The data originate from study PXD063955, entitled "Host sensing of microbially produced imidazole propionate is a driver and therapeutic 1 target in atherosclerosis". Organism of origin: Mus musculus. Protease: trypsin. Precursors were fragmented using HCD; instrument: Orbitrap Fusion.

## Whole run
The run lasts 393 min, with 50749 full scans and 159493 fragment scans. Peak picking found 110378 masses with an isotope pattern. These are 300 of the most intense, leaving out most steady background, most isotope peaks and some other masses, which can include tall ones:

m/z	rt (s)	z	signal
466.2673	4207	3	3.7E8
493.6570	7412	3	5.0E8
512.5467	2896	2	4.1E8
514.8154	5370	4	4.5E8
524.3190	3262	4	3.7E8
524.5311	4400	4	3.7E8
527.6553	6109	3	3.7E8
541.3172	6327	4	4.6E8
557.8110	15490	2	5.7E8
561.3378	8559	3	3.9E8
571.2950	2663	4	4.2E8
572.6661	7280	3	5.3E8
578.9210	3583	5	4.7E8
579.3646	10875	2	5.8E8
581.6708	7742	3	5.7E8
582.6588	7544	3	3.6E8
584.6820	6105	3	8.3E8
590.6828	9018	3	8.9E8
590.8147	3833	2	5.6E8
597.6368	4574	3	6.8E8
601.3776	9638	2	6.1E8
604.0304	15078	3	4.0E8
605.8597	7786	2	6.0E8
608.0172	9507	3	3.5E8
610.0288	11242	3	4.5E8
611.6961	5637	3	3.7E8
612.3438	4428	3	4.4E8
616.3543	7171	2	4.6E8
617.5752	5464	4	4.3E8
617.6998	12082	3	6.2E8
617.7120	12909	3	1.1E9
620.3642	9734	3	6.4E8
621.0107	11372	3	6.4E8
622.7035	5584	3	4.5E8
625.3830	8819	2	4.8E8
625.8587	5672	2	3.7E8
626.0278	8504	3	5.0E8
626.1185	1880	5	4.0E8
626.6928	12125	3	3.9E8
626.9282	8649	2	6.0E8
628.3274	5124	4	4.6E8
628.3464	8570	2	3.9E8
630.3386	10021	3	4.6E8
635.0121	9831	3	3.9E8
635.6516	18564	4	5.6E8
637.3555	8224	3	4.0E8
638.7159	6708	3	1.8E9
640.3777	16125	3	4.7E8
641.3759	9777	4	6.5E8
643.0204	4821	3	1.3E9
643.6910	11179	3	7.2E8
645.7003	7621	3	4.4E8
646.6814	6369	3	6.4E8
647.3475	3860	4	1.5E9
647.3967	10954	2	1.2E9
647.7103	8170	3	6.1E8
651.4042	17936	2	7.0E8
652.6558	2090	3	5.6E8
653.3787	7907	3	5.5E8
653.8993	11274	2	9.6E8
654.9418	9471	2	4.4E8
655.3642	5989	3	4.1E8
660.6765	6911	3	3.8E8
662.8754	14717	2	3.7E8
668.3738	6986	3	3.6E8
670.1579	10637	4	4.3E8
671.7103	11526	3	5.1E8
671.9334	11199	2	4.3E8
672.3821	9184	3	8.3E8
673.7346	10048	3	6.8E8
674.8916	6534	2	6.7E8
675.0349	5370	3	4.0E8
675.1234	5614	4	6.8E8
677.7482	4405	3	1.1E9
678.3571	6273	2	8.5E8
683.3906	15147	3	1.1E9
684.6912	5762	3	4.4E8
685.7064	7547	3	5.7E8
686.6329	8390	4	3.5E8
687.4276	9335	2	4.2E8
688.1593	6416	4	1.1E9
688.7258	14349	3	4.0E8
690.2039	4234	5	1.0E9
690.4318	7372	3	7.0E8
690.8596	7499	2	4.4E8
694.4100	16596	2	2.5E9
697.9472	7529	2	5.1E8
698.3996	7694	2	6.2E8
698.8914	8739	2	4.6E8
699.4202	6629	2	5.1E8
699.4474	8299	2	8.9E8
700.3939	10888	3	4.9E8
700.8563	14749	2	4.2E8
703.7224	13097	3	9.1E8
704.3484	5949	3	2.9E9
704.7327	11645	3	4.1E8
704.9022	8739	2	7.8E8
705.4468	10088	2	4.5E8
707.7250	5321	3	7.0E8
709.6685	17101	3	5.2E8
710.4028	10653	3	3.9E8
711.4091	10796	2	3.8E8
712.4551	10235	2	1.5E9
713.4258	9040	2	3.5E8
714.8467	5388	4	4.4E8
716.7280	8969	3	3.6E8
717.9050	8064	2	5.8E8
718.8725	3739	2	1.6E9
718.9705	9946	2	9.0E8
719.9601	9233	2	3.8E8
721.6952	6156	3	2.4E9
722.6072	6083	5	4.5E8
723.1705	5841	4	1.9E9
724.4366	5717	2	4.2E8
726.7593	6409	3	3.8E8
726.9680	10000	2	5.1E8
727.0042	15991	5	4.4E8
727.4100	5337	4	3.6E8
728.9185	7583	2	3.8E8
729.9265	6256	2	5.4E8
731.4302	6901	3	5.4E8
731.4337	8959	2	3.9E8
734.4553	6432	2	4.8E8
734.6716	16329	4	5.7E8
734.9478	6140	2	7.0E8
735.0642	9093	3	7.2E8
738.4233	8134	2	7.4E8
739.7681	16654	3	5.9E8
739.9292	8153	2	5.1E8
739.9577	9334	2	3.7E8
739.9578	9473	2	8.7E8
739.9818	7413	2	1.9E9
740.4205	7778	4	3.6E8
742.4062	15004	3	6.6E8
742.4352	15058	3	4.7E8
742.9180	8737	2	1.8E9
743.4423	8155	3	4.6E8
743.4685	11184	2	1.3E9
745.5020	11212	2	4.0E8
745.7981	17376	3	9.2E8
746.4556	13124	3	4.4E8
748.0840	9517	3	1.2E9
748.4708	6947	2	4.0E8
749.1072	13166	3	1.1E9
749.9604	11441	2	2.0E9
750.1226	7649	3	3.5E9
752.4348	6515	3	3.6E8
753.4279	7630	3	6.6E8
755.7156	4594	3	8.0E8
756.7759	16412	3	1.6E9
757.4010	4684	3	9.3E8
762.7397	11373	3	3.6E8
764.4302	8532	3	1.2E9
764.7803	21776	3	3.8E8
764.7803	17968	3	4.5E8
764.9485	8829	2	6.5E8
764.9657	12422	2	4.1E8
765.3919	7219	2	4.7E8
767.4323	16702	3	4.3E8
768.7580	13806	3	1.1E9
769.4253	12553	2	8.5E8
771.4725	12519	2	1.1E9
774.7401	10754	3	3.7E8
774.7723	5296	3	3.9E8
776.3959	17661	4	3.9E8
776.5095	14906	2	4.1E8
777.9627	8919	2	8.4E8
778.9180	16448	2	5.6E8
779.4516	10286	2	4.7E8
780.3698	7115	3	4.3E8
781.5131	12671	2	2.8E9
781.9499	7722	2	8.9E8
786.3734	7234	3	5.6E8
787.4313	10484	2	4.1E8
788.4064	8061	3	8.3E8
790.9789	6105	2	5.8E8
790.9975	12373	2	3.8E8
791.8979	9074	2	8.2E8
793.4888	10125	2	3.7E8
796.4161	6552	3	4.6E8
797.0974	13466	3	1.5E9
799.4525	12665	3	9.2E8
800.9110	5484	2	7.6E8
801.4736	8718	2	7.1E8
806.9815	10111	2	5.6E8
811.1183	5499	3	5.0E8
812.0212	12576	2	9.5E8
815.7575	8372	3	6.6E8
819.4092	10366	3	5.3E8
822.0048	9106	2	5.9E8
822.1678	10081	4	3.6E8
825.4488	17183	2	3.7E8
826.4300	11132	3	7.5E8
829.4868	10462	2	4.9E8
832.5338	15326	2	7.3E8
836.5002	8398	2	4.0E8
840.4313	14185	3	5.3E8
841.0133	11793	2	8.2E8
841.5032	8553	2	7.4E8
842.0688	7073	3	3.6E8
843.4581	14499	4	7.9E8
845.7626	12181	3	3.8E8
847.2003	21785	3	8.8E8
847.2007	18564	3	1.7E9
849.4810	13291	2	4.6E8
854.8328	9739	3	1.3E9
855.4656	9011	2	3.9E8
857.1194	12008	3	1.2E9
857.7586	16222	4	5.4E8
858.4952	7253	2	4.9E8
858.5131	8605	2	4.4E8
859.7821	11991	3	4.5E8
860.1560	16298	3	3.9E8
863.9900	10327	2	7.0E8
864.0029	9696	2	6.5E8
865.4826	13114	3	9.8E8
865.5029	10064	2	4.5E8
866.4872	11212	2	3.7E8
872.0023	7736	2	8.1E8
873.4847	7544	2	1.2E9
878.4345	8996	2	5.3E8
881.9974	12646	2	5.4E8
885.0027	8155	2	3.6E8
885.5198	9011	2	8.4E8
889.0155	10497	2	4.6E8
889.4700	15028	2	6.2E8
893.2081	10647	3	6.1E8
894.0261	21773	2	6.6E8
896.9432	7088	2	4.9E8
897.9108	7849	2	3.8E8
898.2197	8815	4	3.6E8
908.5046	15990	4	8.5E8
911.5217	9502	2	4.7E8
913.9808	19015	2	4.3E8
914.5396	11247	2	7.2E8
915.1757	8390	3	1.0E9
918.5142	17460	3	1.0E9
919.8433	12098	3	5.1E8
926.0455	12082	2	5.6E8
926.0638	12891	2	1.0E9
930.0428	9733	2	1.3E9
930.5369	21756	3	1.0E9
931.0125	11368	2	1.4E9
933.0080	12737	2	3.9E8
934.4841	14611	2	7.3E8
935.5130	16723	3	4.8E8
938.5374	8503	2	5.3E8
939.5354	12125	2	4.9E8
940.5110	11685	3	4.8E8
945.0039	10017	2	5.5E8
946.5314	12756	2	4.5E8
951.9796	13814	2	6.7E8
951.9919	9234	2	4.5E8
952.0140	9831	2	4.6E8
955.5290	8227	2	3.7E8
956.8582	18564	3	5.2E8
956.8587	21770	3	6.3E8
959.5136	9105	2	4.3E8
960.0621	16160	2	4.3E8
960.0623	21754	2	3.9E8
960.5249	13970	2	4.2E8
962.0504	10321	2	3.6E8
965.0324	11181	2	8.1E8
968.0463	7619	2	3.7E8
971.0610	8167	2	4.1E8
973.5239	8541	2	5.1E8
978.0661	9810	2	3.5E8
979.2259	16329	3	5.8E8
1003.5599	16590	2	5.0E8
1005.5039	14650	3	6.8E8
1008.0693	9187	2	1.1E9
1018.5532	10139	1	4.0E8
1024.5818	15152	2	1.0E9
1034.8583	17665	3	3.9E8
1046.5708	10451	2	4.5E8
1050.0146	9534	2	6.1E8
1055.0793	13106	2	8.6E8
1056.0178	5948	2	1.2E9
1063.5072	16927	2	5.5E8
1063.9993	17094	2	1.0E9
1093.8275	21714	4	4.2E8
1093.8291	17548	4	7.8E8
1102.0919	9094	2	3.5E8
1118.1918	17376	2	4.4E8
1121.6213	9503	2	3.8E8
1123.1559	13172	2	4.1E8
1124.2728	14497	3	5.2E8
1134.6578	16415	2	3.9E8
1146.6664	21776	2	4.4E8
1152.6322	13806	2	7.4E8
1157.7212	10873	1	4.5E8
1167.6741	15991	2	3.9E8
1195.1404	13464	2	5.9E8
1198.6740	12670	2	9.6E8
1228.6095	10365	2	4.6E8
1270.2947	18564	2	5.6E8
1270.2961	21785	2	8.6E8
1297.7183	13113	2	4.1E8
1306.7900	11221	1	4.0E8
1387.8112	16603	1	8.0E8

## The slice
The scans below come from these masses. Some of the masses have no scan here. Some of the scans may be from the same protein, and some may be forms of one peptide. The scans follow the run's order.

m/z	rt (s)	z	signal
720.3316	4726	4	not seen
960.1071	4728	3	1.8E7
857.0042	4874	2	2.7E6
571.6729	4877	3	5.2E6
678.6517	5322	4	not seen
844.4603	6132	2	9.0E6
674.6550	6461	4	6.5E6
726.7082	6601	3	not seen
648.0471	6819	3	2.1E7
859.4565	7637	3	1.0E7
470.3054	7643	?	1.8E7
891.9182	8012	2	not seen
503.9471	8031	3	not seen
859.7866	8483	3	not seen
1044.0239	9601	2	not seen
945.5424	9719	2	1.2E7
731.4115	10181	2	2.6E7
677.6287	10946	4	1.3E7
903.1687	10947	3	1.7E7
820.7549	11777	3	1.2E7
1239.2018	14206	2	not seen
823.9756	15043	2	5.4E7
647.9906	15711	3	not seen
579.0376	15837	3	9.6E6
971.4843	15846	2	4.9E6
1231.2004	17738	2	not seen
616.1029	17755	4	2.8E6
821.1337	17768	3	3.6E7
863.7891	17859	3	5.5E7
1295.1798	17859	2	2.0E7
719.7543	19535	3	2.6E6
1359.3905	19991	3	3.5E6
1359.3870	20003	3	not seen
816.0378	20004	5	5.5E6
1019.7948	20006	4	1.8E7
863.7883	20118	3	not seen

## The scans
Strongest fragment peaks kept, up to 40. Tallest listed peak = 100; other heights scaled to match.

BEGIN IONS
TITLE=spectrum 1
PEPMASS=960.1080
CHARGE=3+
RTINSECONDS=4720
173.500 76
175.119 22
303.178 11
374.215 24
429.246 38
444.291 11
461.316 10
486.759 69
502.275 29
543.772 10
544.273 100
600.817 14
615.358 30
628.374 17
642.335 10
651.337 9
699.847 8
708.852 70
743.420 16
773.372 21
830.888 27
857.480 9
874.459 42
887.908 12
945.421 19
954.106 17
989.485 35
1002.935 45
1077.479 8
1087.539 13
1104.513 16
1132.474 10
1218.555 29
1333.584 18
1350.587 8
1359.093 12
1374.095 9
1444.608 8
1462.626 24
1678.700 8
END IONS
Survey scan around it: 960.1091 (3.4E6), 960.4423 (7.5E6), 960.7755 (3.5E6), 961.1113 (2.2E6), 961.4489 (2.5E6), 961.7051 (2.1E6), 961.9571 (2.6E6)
Fragment matches:
ion	m/z
y1	175.12
y2	303.18
y3	374.22
b5^2	429.25
b1	461.32
b6^2	486.76
y4	502.28
b7^2	544.27
b8^2	600.82
y5	615.36
b3-NH3	628.37
b9-H2O^2	642.34
b9^2	651.34
b10-H2O^2	699.85
b10^2	708.85
y6	743.42
b11^2	773.37
b12^2	830.89
b5	857.48
y7	874.46
b13^2	887.91
b14^2	945.42
p-H2O^3	954.11
y8	989.49
b15^2	1002.94
b7	1087.54
y9	1104.51
y10	1218.56
y11	1333.58
y12-H2O	1444.61
y12	1462.63
y14	1678.70
Proposed peptides:
1. [TMTpro]-RPSPDDDLTDEDNDDMQLQAQR: 99%

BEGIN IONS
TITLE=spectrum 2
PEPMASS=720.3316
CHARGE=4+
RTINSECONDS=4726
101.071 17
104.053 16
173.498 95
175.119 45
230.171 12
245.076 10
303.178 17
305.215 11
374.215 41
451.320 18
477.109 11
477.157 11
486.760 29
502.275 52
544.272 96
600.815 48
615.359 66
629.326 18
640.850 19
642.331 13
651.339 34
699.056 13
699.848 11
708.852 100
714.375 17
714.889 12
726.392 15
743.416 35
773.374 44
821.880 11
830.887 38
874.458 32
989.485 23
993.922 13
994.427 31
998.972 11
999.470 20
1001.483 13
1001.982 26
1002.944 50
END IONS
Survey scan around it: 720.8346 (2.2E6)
Same neutral mass as scan 1, in a different charge state and at about the same time. Shared peaks include that scan's y1, y2, y3, y4, y5, y6, y7 and y8.
Fragment matches:
ion	m/z
imm Q	101.07
imm M	104.05
y1	175.12
int(DE)	245.08
y2	303.18
tag ion	305.22
y3	374.22
b6^2	486.76
y4	502.28
b7^2	544.27
b8^2	600.82
y5	615.36
b9-H2O^2	642.33
b9^2	651.34
b10-H2O^2	699.85
b10^2	708.85
y6-NH3	726.39
y6	743.42
b11^2	773.37
b12-H2O^2	821.88
b12^2	830.89
y7	874.46
y8	989.49
b15-H2O^2	993.92
b15-NH3^2	994.43
b15^2	1002.94
Proposed peptides:
1. [TMTpro]-RPSPDDDLTDEDNDDMQLQAQR: 99%

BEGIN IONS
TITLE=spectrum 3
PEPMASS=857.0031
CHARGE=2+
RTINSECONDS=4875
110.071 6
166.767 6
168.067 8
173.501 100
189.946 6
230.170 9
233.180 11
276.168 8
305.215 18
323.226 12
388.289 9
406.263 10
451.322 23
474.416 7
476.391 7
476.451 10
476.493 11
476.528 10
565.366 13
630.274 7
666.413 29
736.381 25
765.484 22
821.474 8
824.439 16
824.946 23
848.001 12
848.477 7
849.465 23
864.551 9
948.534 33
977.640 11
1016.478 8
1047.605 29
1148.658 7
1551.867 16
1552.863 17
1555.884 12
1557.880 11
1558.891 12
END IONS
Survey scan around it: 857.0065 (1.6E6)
Fragment matches:
ion	m/z
tag ion	305.22
b1	406.26
y1	451.32
y2	565.37
y3	666.41
b5	736.38
y4	765.48
a6	821.47
p-H2O^2	848.00
b6	849.47
y5	864.55
b7	948.53
y6	977.64
b8	1047.61
b9	1148.66
Proposed peptides:
1. [TMTpro]-TGGSEIVVTNK[TMTpro]: 99%

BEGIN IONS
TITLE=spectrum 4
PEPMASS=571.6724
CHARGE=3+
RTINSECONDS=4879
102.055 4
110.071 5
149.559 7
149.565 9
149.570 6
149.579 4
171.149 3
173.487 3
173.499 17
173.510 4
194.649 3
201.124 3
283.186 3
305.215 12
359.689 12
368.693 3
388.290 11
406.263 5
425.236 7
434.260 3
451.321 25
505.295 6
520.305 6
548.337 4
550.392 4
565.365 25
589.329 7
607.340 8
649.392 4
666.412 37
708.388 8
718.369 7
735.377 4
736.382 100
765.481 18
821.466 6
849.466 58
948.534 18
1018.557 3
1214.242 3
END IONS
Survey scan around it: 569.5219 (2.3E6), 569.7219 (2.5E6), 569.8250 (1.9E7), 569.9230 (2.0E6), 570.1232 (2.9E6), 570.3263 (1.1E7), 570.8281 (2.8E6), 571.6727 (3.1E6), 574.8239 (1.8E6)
Same neutral mass as scan 3, in a different charge state and at about the same time. Shared peaks include that scan's b1, b5, b6, b7, y1, y2, y3 and y4.
Fragment matches:
ion	m/z
imm E	102.06
int(VT)	201.12
y2^2	283.19
tag ion	305.22
b1	406.26
y1	451.32
b3	520.31
y2-NH3	548.34
y2	565.37
b4-H2O	589.33
b4	607.34
y3-NH3	649.39
y3	666.41
a5	708.39
b5-H2O	718.37
b5	736.38
y4	765.48
a6	821.47
b6	849.47
b7	948.53
Proposed peptides:
1. [TMTpro]-TGGSEIVVTNK[TMTpro]: 99%

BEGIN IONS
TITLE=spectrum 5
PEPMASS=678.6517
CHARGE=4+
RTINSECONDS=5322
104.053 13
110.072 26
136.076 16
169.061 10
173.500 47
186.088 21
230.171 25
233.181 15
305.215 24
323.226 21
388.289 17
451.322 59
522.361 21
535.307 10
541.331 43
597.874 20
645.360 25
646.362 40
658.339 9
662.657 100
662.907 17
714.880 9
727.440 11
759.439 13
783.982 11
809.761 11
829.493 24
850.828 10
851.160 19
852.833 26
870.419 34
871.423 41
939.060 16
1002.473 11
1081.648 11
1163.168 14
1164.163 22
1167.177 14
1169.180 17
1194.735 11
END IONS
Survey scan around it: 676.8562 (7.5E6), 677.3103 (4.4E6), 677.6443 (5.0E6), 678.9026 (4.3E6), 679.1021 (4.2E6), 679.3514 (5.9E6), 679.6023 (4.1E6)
Fragment matches:
ion	m/z
imm M	104.05
tag ion	305.22
y1	451.32
b4^2	541.33
b5^2	597.87
p-CH4SO^4	662.66
p-CH4SO^4+i	662.91
y7-CH4SO^2	727.44
y7^2	759.44
b4	1081.65
b5	1194.74
Proposed peptides:
1. [TMTpro]-K[TMTpro]QTDIPNK[TMTpro]FEM[Oxidation]K[TMTpro]: 90%

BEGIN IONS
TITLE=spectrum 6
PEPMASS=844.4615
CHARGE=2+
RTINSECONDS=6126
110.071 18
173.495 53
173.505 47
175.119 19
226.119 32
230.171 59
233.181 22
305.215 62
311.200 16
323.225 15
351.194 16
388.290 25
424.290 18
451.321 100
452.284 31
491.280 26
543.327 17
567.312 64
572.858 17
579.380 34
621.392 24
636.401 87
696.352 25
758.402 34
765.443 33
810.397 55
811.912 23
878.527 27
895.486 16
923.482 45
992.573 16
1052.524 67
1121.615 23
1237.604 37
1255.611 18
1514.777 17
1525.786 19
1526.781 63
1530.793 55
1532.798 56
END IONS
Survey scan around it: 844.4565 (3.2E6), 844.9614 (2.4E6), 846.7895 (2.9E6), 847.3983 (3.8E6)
Fragment matches:
ion	m/z
tag ion	305.22
a1	424.29
y1	451.32
b1	452.28
b2	567.31
b4	765.44
y6	923.48
y8	1121.62
b9	1237.60
Proposed peptides:
1. [TMTpro]-FDVVDGEGNK[TMTpro]: 90%

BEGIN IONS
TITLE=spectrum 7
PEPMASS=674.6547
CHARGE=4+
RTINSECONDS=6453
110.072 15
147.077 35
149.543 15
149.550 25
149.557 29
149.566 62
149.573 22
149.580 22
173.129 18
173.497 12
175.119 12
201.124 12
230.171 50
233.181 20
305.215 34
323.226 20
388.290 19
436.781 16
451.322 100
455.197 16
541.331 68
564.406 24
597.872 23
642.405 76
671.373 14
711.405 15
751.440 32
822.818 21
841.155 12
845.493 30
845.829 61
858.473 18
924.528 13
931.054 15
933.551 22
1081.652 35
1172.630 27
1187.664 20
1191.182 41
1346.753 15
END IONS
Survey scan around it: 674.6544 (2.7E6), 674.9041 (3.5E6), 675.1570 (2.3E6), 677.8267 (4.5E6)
Against scan 5, this peptide measures about 15.99 Da lighter. Recurring here: that scan's b4, b4^2, b5^2 and y1. Moved by the same mass, divided by the ion's charge: that scan's y7^2 to 751.44.
Fragment matches:
ion	m/z
tag ion	305.22
y1	451.32
b4^2	541.33
b5^2	597.87
y3	711.41
y7^2	751.44
y4	858.47
b4	1081.65
Proposed peptides:
1. [TMTpro]-K[TMTpro]QTDIPNK[TMTpro]FEMK[TMTpro]: 90%

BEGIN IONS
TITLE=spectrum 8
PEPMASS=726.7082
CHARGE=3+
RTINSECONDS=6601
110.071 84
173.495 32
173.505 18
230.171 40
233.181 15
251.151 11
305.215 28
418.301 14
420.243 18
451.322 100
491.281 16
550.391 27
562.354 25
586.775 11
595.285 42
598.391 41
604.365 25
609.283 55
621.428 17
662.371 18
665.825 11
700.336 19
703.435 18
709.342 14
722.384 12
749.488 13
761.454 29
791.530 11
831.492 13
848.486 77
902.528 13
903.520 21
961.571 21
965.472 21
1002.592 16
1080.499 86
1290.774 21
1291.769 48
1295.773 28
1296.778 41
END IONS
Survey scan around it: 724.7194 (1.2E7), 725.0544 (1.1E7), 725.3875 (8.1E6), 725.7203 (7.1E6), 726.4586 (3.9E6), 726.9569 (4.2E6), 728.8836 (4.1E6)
Fragment matches:
ion	m/z
imm H	110.07
int(HL)	251.15
tag ion	305.22
y1	451.32
b3	562.35
y2	598.39
b8^2	609.28
b9^2	665.83
b10-H2O^2	700.34
b10^2	709.34
b4	722.38
y3	761.45
y4	848.49
y5	961.57
b6	965.47
b7	1080.50
Proposed peptides:
1. [TMTpro]-SGLC[Carbamidomethyl]NEDHLSYFK[TMTpro]: 99%

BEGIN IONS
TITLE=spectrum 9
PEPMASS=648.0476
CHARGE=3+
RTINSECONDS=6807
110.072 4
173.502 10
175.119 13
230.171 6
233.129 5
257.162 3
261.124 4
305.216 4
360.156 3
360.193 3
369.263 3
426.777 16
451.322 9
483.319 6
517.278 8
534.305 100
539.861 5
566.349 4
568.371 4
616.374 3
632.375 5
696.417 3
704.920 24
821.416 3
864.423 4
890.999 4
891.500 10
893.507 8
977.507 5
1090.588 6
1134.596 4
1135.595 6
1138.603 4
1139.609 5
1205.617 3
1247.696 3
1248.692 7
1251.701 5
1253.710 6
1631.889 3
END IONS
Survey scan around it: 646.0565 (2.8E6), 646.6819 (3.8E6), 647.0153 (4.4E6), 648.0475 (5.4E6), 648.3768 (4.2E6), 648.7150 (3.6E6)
Fragment matches:
ion	m/z
y1	175.12
int(PY-CO)	233.13
y2-NH3	257.16
int(PY)	261.12
tag ion	305.22
int(PYV)	360.19
b1^2	369.26
b2^2	426.78
b3^2	483.32
y4-NH3	517.28
y4	534.31
b4^2	539.86
b5^2	568.37
b8^2	704.92
y8	864.42
y9	977.51
y10	1090.59
y11	1205.62
Proposed peptides:
1. [TMTpro]-K[TMTpro]DILGASDPYVR: 99%

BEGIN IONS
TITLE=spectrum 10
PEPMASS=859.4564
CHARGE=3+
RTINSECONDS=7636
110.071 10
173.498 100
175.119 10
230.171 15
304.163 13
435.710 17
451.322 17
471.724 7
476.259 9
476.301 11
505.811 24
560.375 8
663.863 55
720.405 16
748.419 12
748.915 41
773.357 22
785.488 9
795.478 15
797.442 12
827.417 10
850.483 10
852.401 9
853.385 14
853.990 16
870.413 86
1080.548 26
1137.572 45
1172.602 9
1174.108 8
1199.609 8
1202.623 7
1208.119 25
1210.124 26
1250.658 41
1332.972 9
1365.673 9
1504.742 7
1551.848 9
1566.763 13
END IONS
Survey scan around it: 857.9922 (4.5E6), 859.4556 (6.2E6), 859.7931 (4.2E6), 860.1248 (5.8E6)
Fragment matches:
ion	m/z
y1	175.12
y2	304.16
y7^2	435.71
b4^2	505.81
b7^2	663.86
b8^2	720.41
b9^2	748.92
y6	773.36
b10^2	797.44
y7-H2O	852.40
y7-NH3	853.39
b11^2	853.99
y7	870.41
y9	1080.55
y10	1137.57
y11	1250.66
y12	1365.67
y14	1566.76
Proposed peptides:
1. [TMTpro]-GK[TMTpro]TDSNDLGPLPPGWEER: 99%

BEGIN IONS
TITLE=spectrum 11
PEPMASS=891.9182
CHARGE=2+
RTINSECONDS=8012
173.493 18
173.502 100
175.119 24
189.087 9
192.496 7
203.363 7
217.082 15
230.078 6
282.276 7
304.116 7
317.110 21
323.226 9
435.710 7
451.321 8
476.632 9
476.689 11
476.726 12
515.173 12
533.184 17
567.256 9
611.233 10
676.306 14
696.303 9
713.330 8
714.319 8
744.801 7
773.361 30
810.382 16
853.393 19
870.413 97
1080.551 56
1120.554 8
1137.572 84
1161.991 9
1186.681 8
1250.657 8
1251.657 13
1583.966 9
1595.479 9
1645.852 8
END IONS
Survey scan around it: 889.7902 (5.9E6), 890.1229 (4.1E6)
Against scan 10, this peptide measures about 793.53 Da lighter. Shared peaks include scan 10's y1, y6, y7, y9, y10 and y11.
Fragment matches:
ion	m/z
y1	175.12
a2	189.09
b2	217.08
int(ND)	230.08
b3	304.12
int(DSN)	317.11
b5-H2O	515.17
b5	533.18
int(PPGWE)	567.26
y5	676.31
int(PPGWEE)	696.30
y6	773.36
y7-NH3	853.39
y7	870.41
y9	1080.55
y10-NH3	1120.55
y10	1137.57
y11	1250.66
Proposed peptides:
1. TDSNDLGPLPPGWEER: 99%

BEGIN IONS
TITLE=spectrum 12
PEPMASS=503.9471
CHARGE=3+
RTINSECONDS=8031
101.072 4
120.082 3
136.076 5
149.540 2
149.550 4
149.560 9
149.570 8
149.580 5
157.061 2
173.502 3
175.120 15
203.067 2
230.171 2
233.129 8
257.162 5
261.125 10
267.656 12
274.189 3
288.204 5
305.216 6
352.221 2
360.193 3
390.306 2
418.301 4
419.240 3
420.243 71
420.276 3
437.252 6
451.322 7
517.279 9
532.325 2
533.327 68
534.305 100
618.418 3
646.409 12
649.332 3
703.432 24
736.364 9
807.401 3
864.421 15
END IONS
Against scan 9, this peptide measures about 432.30 Da lighter. The peaks in common include that scan's y1, y4 and y8.
Fragment matches:
ion	m/z
imm Y	136.08
y1	175.12
int(SD)	203.07
int(PY-CO)	233.13
y2-NH3	257.16
int(PY)	261.13
y4^2	267.66
y2	274.19
tag ion	305.22
int(PYV)	360.19
y3-H2O	419.24
b1	420.24
y3	437.25
y4-NH3	517.28
b2	533.33
y4	534.31
a3	618.42
b3	646.41
y5	649.33
b4	703.43
y6	736.36
y7	807.40
y8	864.42
Proposed peptides:
1. [TMTpro]-DILGASDPYVR: 99%

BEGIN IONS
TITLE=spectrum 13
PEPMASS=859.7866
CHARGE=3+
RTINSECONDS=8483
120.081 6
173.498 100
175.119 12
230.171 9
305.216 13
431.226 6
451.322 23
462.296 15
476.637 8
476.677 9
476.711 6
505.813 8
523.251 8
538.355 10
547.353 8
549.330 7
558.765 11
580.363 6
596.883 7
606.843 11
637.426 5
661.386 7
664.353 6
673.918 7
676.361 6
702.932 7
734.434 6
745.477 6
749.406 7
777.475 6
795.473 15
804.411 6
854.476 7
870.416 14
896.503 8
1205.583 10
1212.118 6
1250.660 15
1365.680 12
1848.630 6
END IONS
Against scan 10, this peptide measures about 0.99 Da heavier. Recurring here: that scan's b4^2, y1, y7, y11 and y12. Moved by the same mass, divided by the ion's charge: scan 10's b7^2 to 664.35, b9^2 to 749.41, b11^2 to 854.48.
Fragment matches:
ion	m/z
y1	175.12
tag ion	305.22
b4^2	505.81
b5^2	549.33
b6^2	606.84
b7^2	664.35
b9^2	749.41
b11^2	854.48
y7	870.42
y11	1250.66
y12	1365.68
Proposed peptides:
1. [TMTpro]-GK[TMTpro]TDSN[Deamidated]DLGPLPPGWEER: 90%

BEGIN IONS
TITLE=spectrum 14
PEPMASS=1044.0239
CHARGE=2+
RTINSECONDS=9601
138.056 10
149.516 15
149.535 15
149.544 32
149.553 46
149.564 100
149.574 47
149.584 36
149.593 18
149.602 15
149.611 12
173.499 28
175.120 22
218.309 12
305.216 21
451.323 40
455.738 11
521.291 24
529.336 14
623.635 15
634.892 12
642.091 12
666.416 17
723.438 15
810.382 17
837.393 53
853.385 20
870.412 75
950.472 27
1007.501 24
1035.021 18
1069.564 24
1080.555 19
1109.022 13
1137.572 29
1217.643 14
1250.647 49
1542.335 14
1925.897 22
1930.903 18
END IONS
Compared with scan 11, this peptide measures about 304.21 Da heavier. Shared peaks include that scan's y1, y7, y9, y10 and y11. Moved by the same mass: that scan's b2 to 521.29, b5 to 837.39.
Fragment matches:
ion	m/z
y1	175.12
tag ion	305.22
b2	521.29
b5	837.39
y7-NH3	853.39
y7	870.41
b6	950.47
b7	1007.50
p-H2O^2	1035.02
y9	1080.56
y10	1137.57
b9	1217.64
y11	1250.65
Proposed peptides:
1. [TMTpro]-TDSNDLGPLPPGWEER: 90%

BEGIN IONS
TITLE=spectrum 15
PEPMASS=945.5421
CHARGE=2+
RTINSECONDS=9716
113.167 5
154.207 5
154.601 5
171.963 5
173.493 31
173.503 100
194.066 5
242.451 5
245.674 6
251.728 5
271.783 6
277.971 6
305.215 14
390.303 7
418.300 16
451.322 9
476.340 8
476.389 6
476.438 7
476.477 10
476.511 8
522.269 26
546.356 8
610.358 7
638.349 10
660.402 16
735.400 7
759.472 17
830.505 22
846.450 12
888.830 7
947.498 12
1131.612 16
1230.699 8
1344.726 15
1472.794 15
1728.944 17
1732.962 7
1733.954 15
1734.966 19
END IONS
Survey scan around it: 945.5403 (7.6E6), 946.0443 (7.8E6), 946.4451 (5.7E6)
Fragment matches:
ion	m/z
tag ion	305.22
a1	390.30
b1	418.30
y4	522.27
b2	546.36
b3	660.40
b4	759.47
b5	830.51
y8	846.45
y9	947.50
y11	1131.61
y12	1230.70
y13	1344.73
y14	1472.79
Proposed peptides:
1. [TMTpro]-LQNVAITGPAVPYSR: 99%

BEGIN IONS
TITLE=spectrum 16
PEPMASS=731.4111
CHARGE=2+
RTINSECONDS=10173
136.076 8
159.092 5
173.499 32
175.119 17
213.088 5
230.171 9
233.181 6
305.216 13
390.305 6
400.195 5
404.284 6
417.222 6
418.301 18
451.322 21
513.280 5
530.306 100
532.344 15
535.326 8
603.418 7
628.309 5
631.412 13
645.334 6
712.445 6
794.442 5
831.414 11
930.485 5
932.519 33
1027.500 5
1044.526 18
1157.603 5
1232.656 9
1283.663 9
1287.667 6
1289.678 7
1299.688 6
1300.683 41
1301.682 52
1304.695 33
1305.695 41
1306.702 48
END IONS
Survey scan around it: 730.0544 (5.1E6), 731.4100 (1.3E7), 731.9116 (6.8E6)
Fragment matches:
ion	m/z
imm W	159.09
y1	175.12
tag ion	305.22
a1	390.31
y4-NH3	400.20
y4	417.22
b1	418.30
y5-NH3	513.28
y5	530.31
b2	532.34
a3	603.42
y6-NH3	628.31
b3	631.41
y6	645.33
y7	831.41
y8	930.49
b5	932.52
y9-NH3	1027.50
y9	1044.53
Proposed peptides:
1. [TMTpro]-LNVWDIGGQR: 99%

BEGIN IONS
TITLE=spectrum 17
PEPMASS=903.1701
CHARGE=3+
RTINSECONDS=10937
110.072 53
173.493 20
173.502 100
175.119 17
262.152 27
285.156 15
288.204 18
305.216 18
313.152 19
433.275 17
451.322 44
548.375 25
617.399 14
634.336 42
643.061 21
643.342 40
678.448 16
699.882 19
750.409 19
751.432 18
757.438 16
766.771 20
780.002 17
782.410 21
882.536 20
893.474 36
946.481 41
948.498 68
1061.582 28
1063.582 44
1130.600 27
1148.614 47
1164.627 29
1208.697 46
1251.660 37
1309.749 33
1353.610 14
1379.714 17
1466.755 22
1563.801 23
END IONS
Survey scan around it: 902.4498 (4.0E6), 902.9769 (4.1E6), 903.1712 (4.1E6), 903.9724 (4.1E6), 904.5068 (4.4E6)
Fragment matches:
ion	m/z
imm H	110.07
tag ion	305.22
b1	433.28
y1	451.32
b3	617.40
b9-H2O^2	634.34
b9^2	643.34
y3	678.45
b10^2	699.88
b11^2	750.41
y5	882.54
b6	948.50
b7	1061.58
b8-H2O	1130.60
b8	1148.61
y8	1208.70
y9	1309.75
Proposed peptides:
1. [TMTpro]-QLASEDISHITPTQGFNIK[TMTpro]: 99%

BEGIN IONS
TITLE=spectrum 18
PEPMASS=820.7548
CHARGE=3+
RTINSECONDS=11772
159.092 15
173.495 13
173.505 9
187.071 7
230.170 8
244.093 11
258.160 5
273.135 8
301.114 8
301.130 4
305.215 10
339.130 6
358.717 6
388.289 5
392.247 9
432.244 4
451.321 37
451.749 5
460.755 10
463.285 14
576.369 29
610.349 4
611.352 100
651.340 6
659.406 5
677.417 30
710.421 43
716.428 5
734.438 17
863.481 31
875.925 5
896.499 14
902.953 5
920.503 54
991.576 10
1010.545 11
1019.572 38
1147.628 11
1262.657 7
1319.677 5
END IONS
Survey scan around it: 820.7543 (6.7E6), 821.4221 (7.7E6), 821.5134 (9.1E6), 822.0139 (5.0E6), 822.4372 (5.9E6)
Fragment matches:
ion	m/z
imm W	159.09
int(GE)	187.07
int(QD)	244.09
int(NW-CO)	273.14
int(QDG)	301.11
int(NW)	301.13
tag ion	305.22
b1	392.25
y1	451.32
b2	463.29
b3	576.37
y2	611.35
b4-H2O	659.41
b4	677.42
y3	710.42
b5-H2O	716.43
b5	734.44
b6	863.48
y4	896.50
b7	920.50
a8	991.58
y5	1010.55
b8	1019.57
b9	1147.63
b10	1262.66
b11	1319.68
Proposed peptides:
1. [TMTpro]-SALTGEGVQDGMNWVC[Carbamidomethyl]K[TMTpro]: 99%

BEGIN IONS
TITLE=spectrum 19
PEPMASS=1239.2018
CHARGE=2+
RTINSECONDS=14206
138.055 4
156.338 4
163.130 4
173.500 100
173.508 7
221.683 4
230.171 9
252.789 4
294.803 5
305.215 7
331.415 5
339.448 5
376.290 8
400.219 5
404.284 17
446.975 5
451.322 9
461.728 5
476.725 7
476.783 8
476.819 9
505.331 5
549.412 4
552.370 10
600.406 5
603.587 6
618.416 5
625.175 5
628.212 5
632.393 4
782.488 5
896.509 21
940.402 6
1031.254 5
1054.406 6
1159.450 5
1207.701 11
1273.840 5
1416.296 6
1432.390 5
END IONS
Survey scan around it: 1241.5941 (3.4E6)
Fragment matches:
ion	m/z
tag ion	305.22
a1	376.29
b1	404.28
y1	451.32
b2	505.33
y2	552.37
b3-H2O	600.41
b3	618.42
b5	896.51
Proposed peptides:
1. [TMTpro]-VTLYDPM[Oxidation]SGILTSVQTK[TMTpro]: 90%

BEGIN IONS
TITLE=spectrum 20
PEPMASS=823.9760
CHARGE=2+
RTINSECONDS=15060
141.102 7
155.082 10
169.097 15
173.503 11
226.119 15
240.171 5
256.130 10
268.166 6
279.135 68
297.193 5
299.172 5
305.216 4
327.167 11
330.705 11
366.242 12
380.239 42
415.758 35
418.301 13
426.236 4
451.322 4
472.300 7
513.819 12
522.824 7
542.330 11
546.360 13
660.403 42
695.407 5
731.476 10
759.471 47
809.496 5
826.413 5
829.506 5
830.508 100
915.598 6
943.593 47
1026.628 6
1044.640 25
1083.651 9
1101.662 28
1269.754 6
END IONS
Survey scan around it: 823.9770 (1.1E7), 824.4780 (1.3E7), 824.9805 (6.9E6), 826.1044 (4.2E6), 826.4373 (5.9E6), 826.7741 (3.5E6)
Relative to scan 15, the neutral mass is about 243.13 Da lighter. Shared peaks include scan 15's b1, b2, b3, b4 and b5. Moved by the same mass: scan 15's y4 to 279.14 (y2 here).
Fragment matches:
ion	m/z
int(PA-CO)	141.10
int(GP)	155.08
int(PA)	169.10
int(GPA)	226.12
int(TGP)	256.13
int(PAV)	268.17
y2	279.14
tag ion	305.22
int(TGPA)	327.17
b1	418.30
b2	546.36
b3	660.40
a4	731.48
b4	759.47
b5	830.51
a6	915.60
b6	943.59
b7-H2O	1026.63
b7	1044.64
b8-H2O	1083.65
b8	1101.66
b10	1269.75
Proposed peptides:
1. [TMTpro]-LQNVAITGPAVPY: 99%

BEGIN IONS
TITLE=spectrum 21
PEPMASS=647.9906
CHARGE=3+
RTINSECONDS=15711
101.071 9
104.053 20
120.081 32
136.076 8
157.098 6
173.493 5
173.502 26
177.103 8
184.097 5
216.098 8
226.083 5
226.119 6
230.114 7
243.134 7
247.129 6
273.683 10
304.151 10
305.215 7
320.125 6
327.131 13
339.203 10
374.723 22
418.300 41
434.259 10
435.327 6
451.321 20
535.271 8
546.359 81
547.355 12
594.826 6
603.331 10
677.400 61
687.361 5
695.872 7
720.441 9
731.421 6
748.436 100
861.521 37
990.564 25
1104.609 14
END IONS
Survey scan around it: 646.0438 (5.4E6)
Fragment matches:
ion	m/z
imm Q	101.07
imm M	104.05
imm F	120.08
int(GV)	157.10
int(NT)	216.10
int(TQ)	230.11
int(IE)	243.13
tag ion	305.22
int(GFD)	320.13
b1	418.30
b2	546.36
b3	677.40
a4	720.44
b4	748.44
b5	861.52
b6	990.56
b7	1104.61
Proposed peptides:
1. [TMTpro]-LQMAIENTQGFDGVD: 99%

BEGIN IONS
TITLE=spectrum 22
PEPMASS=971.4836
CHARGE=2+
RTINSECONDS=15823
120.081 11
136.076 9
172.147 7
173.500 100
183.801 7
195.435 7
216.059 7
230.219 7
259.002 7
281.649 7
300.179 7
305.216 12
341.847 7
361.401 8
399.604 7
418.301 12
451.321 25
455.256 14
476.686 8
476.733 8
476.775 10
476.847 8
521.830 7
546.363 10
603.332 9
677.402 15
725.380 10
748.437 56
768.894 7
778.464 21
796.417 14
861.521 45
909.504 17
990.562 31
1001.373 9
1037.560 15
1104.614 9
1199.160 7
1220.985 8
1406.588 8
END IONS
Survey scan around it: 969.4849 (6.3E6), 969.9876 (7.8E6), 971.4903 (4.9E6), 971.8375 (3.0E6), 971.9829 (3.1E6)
Same neutral mass as scan 21, in a different charge state, but 2 min later. Recurring here: that scan's b1, b2, b3, b4, b5, b6 and b7.
Fragment matches:
ion	m/z
imm F	120.08
tag ion	305.22
b1	418.30
b2	546.36
b3	677.40
b4	748.44
b5	861.52
b6	990.56
b7	1104.61
Proposed peptides:
1. [TMTpro]-LQMAIENTQGFDGVD: 99%
Probable second peptide in the scan: [TMTpro]-YEQAIQC[Carbamidomethyl]YTEAISLC[Carbamidomethyl]PTEK[TMTpro] [z=3] - y1 451.32, b3 725.38, y4 778.46, b4 796.42, b5 909.50, b6 1037.56

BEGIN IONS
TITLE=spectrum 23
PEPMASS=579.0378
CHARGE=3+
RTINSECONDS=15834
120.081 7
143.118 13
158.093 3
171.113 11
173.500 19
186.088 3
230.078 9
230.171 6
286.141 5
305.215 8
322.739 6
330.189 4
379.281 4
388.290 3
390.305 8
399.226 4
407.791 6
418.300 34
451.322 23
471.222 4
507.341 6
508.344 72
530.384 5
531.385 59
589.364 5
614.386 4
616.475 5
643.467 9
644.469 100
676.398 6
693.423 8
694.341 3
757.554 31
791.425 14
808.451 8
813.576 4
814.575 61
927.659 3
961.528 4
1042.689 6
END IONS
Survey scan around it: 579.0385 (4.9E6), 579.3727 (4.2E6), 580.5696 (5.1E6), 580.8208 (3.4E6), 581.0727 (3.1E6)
Fragment matches:
ion	m/z
int(LG-CO)	143.12
int(NA-CO)	158.09
int(LG)	171.11
int(NA)	186.09
int(DN)	230.08
int(GLD)	286.14
tag ion	305.22
a1	390.31
int(LGLD)	399.23
b1	418.30
y1	451.32
y2	508.34
b2	531.39
a3	616.48
b3	644.47
y4-NH3	676.40
y4	693.42
b4	757.55
y5-NH3	791.43
y5	808.45
b5	814.58
b6	927.66
y7-NH3	961.53
b7	1042.69
Proposed peptides:
1. [TMTpro]-ILLLGLDNAGK[TMTpro]: 65%
2. [TMTpro]-ILILGLDNAGK[TMTpro]: 35%
Leucine and isoleucine cannot be told apart here.

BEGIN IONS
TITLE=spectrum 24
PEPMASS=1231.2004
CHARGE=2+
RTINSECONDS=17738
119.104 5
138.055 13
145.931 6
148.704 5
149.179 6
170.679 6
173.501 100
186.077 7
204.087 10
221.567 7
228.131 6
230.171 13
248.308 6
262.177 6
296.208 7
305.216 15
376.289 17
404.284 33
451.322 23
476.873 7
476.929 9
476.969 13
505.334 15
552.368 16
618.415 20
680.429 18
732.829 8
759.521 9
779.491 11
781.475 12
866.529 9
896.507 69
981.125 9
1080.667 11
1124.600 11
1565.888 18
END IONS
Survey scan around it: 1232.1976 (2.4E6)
Against scan 19, the neutral mass is about 16.00 Da lighter. The peaks in common include that scan's b1, b2, b3, b5, y1 and y2.
Fragment matches:
ion	m/z
tag ion	305.22
a1	376.29
b1	404.28
y1	451.32
b2	505.33
y2	552.37
b3	618.42
y3	680.43
y4	779.49
b4	781.48
y5	866.53
b5	896.51
y7	1080.67
b7	1124.60
y12	1565.89
Proposed peptides:
1. [TMTpro]-VTLYDPMSGILTSVQTK[TMTpro]: 99%

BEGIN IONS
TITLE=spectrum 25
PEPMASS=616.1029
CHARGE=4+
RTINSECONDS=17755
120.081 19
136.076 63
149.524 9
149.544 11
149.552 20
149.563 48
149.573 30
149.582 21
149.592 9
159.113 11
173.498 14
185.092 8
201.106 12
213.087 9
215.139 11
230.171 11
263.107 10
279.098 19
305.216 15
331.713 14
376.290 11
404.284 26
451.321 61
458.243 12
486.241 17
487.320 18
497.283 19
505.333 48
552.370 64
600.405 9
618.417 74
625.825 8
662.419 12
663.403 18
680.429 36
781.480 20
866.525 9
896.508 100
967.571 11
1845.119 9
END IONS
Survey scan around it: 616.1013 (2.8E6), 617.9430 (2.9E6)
Same neutral mass as scan 24, at another charge and at about the same time. The peaks in common include scan 24's b2, b3, b4, b5, y1, y2, y3 and y5.
Fragment matches:
ion	m/z
imm Y	136.08
int(DP-CO)	185.09
int(DP)	213.09
int(TL)	215.14
int(YD)	279.10
tag ion	305.22
y3-H2O^2	331.71
a1	376.29
b1	404.28
y1	451.32
int(PMSGI)	486.24
b2-H2O	487.32
b2	505.33
y2	552.37
b3-H2O	600.41
b3	618.42
y3-H2O	662.42
y3-NH3	663.40
y3	680.43
b4	781.48
y5	866.53
b5	896.51
y6	967.57
Proposed peptides:
1. [TMTpro]-VTLYDPMSGILTSVQTK[TMTpro]: 99%

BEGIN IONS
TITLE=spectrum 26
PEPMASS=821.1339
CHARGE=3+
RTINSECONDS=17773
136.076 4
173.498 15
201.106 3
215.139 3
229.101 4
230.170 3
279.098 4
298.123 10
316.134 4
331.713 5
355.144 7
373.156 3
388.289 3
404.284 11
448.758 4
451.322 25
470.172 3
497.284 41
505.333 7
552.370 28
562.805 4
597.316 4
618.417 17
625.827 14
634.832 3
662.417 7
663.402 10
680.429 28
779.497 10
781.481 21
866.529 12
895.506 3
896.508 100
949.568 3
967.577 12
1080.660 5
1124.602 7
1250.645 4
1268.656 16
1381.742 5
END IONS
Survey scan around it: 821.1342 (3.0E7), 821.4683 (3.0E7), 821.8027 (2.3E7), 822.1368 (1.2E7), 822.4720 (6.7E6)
The same neutral mass as scan 25, in a different charge state and at about the same time. The peaks in common include that scan's b3, b4, b5, y1, y2, y3, y5 and y6.
Fragment matches:
ion	m/z
imm Y	136.08
int(PM-CO)	201.11
int(TL)	215.14
int(PM)	229.10
int(YD)	279.10
int(PMS-H2O)	298.12
int(PMS)	316.13
y3-H2O^2	331.71
int(PMSG)	373.16
b1	404.28
y1	451.32
b2	505.33
y2	552.37
b3	618.42
y3-H2O	662.42
y3-NH3	663.40
y3	680.43
y4	779.50
b4	781.48
y5	866.53
b5	896.51
y6-H2O	949.57
y6	967.58
y7	1080.66
b7	1124.60
b9-H2O	1250.65
b9	1268.66
b10	1381.74
Proposed peptides:
1. [TMTpro]-VTLYDPMSGILTSVQTK[TMTpro]: 99%

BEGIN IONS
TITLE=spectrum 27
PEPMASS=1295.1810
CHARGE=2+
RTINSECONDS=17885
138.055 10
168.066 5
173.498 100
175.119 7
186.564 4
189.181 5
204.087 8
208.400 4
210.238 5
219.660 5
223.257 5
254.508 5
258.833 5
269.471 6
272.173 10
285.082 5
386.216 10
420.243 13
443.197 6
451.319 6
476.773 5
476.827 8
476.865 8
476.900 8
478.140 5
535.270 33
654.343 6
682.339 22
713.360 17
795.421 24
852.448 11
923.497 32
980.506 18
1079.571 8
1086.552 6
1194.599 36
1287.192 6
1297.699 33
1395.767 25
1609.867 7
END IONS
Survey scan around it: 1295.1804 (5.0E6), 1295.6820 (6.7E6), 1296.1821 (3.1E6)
Fragment matches:
ion	m/z
y1	175.12
y2	272.17
y3	386.22
b1	420.24
b2	535.27
a3	654.34
b3	682.34
y6	713.36
b4	795.42
b5	852.45
y8	923.50
b6	980.51
b7	1079.57
y9	1086.55
b8	1194.60
y12	1395.77
y14	1609.87
Proposed peptides:
1. [TMTpro]-DDFLGQVDVPLYPLPTENPR: 99%

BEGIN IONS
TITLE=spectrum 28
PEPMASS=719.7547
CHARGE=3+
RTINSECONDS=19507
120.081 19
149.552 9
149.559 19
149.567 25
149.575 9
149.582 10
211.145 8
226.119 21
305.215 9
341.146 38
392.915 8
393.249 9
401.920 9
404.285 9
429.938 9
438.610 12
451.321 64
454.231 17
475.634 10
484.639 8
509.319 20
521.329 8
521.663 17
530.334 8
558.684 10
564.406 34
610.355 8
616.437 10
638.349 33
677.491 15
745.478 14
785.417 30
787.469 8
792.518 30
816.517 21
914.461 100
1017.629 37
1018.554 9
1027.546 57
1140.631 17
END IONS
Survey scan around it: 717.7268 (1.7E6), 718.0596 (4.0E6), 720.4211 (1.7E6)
Fragment matches:
ion	m/z
imm F	120.08
int(IP)	211.15
int(PQ)	226.12
tag ion	305.22
int(PQD)	341.15
y1	451.32
int(IPQD)	454.23
y6^2	509.32
y2	564.41
a3	610.36
b3	638.35
y3	677.49
b4	785.42
y4	792.52
b5	914.46
y6	1017.63
b6	1027.55
b7	1140.63
Proposed peptides:
1. [TMTpro]-EGFFELIPQDLIK[TMTpro]: 99%

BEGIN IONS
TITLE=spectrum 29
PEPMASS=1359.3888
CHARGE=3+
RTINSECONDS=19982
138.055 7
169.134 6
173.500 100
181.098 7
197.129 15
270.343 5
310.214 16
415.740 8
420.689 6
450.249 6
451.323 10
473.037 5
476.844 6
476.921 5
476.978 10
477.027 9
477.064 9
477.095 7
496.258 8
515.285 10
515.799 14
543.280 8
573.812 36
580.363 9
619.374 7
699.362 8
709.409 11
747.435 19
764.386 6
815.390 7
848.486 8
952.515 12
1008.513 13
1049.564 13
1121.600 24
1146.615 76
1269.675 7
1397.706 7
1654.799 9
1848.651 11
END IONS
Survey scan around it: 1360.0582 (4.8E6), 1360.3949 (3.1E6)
Fragment matches:
ion	m/z
int(PV-CO)	169.13
int(PV)	197.13
int(LPV)	310.21
y1	451.32
int(PTSSGL)	543.28
y7^2	573.81
y2	580.36
b4	619.37
y3	709.41
b5	747.44
b6	848.49
y5	952.52
b7	1008.51
y6	1049.56
b8	1121.60
y7	1146.62
b10	1397.71
b12	1654.80
Proposed peptides:
1. [TMTpro]-GGSLQTC[Carbamidomethyl]IFEEQPTLPVLLPTSSGLPPGWEEK[TMTpro]: 90%

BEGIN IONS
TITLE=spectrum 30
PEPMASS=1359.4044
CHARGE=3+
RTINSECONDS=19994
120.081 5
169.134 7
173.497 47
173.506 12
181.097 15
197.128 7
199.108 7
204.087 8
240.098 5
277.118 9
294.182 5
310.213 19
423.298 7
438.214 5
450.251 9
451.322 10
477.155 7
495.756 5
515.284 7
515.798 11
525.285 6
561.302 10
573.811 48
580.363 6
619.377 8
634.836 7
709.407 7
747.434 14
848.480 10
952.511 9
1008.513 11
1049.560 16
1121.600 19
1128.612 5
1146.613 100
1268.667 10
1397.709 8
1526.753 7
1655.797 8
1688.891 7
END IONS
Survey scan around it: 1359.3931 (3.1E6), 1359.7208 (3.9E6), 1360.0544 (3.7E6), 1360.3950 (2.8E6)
Same precursor as scan 29 and at about the same time. The peaks in common include scan 29's b10, y1, y2, y3, y5, y6, y7 and y7^2.
Fragment matches:
ion	m/z
imm F	120.08
int(PV-CO)	169.13
int(PT-H2O)	181.10
int(PV)	197.13
int(PT)	199.11
int(FE)	277.12
int(LPV)	310.21
int(LPVL)	423.30
int(PPGW)	438.21
y1	451.32
y6^2	525.29
y7^2	573.81
y2	580.36
b4	619.38
y3	709.41
b5	747.43
b6	848.48
y5	952.51
b7	1008.51
y6	1049.56
b8	1121.60
y7-H2O	1128.61
y7	1146.61
b9	1268.67
b10	1397.71
b11	1526.75
y13	1688.89
Proposed peptides:
1. [TMTpro]-GGSLQTC[Carbamidomethyl]IFEEQPTLPVLLPTSSGLPPGWEEK[TMTpro]: 90%

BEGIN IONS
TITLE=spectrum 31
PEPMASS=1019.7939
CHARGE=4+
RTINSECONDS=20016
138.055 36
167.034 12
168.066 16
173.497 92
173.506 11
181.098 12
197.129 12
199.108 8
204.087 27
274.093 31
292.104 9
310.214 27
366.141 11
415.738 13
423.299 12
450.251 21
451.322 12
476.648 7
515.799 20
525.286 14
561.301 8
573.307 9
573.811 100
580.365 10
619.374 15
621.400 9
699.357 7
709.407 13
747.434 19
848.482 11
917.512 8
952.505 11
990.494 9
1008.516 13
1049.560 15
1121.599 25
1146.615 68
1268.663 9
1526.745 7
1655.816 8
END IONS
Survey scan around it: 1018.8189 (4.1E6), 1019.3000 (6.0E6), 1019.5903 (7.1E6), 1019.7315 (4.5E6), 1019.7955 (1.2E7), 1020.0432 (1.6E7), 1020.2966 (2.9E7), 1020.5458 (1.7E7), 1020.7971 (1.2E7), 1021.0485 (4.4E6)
Same neutral mass as scan 29, in a different charge state. Shared peaks include scan 29's b8, y1, y2, y3, y5, y6, y7 and y7^2.
Fragment matches:
ion	m/z
int(PT-H2O)	181.10
int(PV)	197.13
int(PT)	199.11
int(LPV)	310.21
int(LPVL)	423.30
y1	451.32
y6^2	525.29
y7^2	573.81
y2	580.37
b4	619.37
int(PTLPVL)	621.40
y3	709.41
b5	747.43
b6	848.48
y5	952.51
b7-H2O	990.49
b7	1008.52
y6	1049.56
b8	1121.60
y7	1146.62
b9	1268.66
b11	1526.75
Proposed peptides:
1. [TMTpro]-GGSLQTC[Carbamidomethyl]IFEEQPTLPVLLPTSSGLPPGWEEK[TMTpro]: 90%

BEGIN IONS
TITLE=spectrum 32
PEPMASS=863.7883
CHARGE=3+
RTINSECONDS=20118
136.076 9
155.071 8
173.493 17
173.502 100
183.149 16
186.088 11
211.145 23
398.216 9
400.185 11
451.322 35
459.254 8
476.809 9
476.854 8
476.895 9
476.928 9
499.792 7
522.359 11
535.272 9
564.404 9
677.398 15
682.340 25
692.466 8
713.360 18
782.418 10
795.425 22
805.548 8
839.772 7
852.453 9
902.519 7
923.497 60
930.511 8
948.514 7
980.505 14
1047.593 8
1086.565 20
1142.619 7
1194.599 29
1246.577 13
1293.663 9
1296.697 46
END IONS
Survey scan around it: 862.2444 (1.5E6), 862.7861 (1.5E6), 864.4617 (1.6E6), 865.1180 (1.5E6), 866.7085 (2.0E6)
Same neutral mass as scan 27, in a different charge state, but 37 min later. Shared peaks include that scan's b3, b4, b5, b6, b8, y6, y8 and y9.
Fragment matches:
ion	m/z
imm Y	136.08
int(PL-CO)	183.15
int(GQ)	186.09
int(PL)	211.15
int(GQVD)	400.19
b2	535.27
b3	682.34
y6	713.36
b4	795.43
b5	852.45
y8	923.50
b6	980.51
y9	1086.57
b8	1194.60
b9	1293.66
y11	1296.70
Proposed peptides:
1. [TMTpro]-DDFLGQVDVPLYPLPTENPR: 99%

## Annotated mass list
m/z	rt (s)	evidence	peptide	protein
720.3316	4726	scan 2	[TMTpro]-RPSPDDDLTDEDNDDMQLQAQR	Nedd4
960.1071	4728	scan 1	[TMTpro]-RPSPDDDLTDEDNDDMQLQAQR	Nedd4
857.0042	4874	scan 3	[TMTpro]-TGGSEIVVTNK[TMTpro]	Nedd4
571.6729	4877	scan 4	[TMTpro]-TGGSEIVVTNK[TMTpro]	Nedd4
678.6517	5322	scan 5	[TMTpro]-K[TMTpro]QTDIPNK[TMTpro]FEM[Oxidation]K[TMTpro]	Nedd4
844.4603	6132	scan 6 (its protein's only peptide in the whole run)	[TMTpro]-FDVVDGEGNK[TMTpro]	Fras1 (rests on one peptide)
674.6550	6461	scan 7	[TMTpro]-K[TMTpro]QTDIPNK[TMTpro]FEMK[TMTpro]	Nedd4
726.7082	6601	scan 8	[TMTpro]-SGLC[Carbamidomethyl]NEDHLSYFK[TMTpro]	Nedd4
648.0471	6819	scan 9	[TMTpro]-K[TMTpro]DILGASDPYVR	Nedd4
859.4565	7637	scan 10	[TMTpro]-GK[TMTpro]TDSNDLGPLPPGWEER	Nedd4
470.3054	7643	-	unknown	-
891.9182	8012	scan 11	TDSNDLGPLPPGWEER	Nedd4
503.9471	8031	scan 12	[TMTpro]-DILGASDPYVR	Nedd4
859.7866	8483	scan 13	[TMTpro]-GK[TMTpro]TDSN[Deamidated]DLGPLPPGWEER	Nedd4
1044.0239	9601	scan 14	[TMTpro]-TDSNDLGPLPPGWEER	Nedd4
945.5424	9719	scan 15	[TMTpro]-LQNVAITGPAVPYSR	Nedd4
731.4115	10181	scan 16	[TMTpro]-LNVWDIGGQR	Arl3
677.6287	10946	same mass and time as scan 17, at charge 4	[TMTpro]-QLASEDISHITPTQGFNIK[TMTpro]	Arl3
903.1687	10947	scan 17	[TMTpro]-QLASEDISHITPTQGFNIK[TMTpro]	Arl3
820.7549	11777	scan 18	[TMTpro]-SALTGEGVQDGMNWVC[Carbamidomethyl]K[TMTpro]	Arl3
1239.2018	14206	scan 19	[TMTpro]-VTLYDPM[Oxidation]SGILTSVQTK[TMTpro]	Nedd4
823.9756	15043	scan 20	[TMTpro]-LQNVAITGPAVPY	Nedd4
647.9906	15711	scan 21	[TMTpro]-LQMAIENTQGFDGVD	Nedd4
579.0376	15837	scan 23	[TMTpro]-ILLLGLDNAGK[TMTpro] (I or L uncertain)	Arl3 (or a close relative)
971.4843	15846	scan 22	[TMTpro]-LQMAIENTQGFDGVD	Nedd4
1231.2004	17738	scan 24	[TMTpro]-VTLYDPMSGILTSVQTK[TMTpro]	Nedd4
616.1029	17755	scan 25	[TMTpro]-VTLYDPMSGILTSVQTK[TMTpro]	Nedd4
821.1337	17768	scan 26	[TMTpro]-VTLYDPMSGILTSVQTK[TMTpro]	Nedd4
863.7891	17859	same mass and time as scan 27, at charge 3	[TMTpro]-DDFLGQVDVPLYPLPTENPR	Nedd4
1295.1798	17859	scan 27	[TMTpro]-DDFLGQVDVPLYPLPTENPR	Nedd4
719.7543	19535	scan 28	[TMTpro]-EGFFELIPQDLIK[TMTpro]	Nedd4
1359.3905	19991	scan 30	[TMTpro]-GGSLQTC[Carbamidomethyl]IFEEQPTLPVLLPTSSGLPPGWEEK[TMTpro]	Nedd4
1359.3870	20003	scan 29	[TMTpro]-GGSLQTC[Carbamidomethyl]IFEEQPTLPVLLPTSSGLPPGWEEK[TMTpro]	Nedd4
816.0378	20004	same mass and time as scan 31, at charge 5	[TMTpro]-GGSLQTC[Carbamidomethyl]IFEEQPTLPVLLPTSSGLPPGWEEK[TMTpro]	Nedd4
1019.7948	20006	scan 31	[TMTpro]-GGSLQTC[Carbamidomethyl]IFEEQPTLPVLLPTSSGLPPGWEEK[TMTpro]	Nedd4
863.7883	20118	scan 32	[TMTpro]-DDFLGQVDVPLYPLPTENPR	Nedd4

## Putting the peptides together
- Scans 1, 2, 3, 4, 5, 7, 8, 9, 10, 11, 12, 13, 14, 15, 19, 20, 21, 22, 24, 25, 26, 27, 28, 29, 30, 31 and 32: 15 peptides of E3 ubiquitin-protein ligase NEDD4 (Nedd4, P46935). These scans cover residues 93-121, 159-178, 279-300, 383-414, 452-469, 493-507, 522-533, 611-623, 704-714, 741-753 and 873-887 of its 887 residues.
- Scans 16, 17, 18 and 23: 4 peptides of ADP-ribosylation factor-like protein 3 (Arl3, Q9WUL7). These scans cover residues 20-30, 36-54, 63-72 and 159-175 of its 182 residues. 1 of the peptides could also come from a close relative.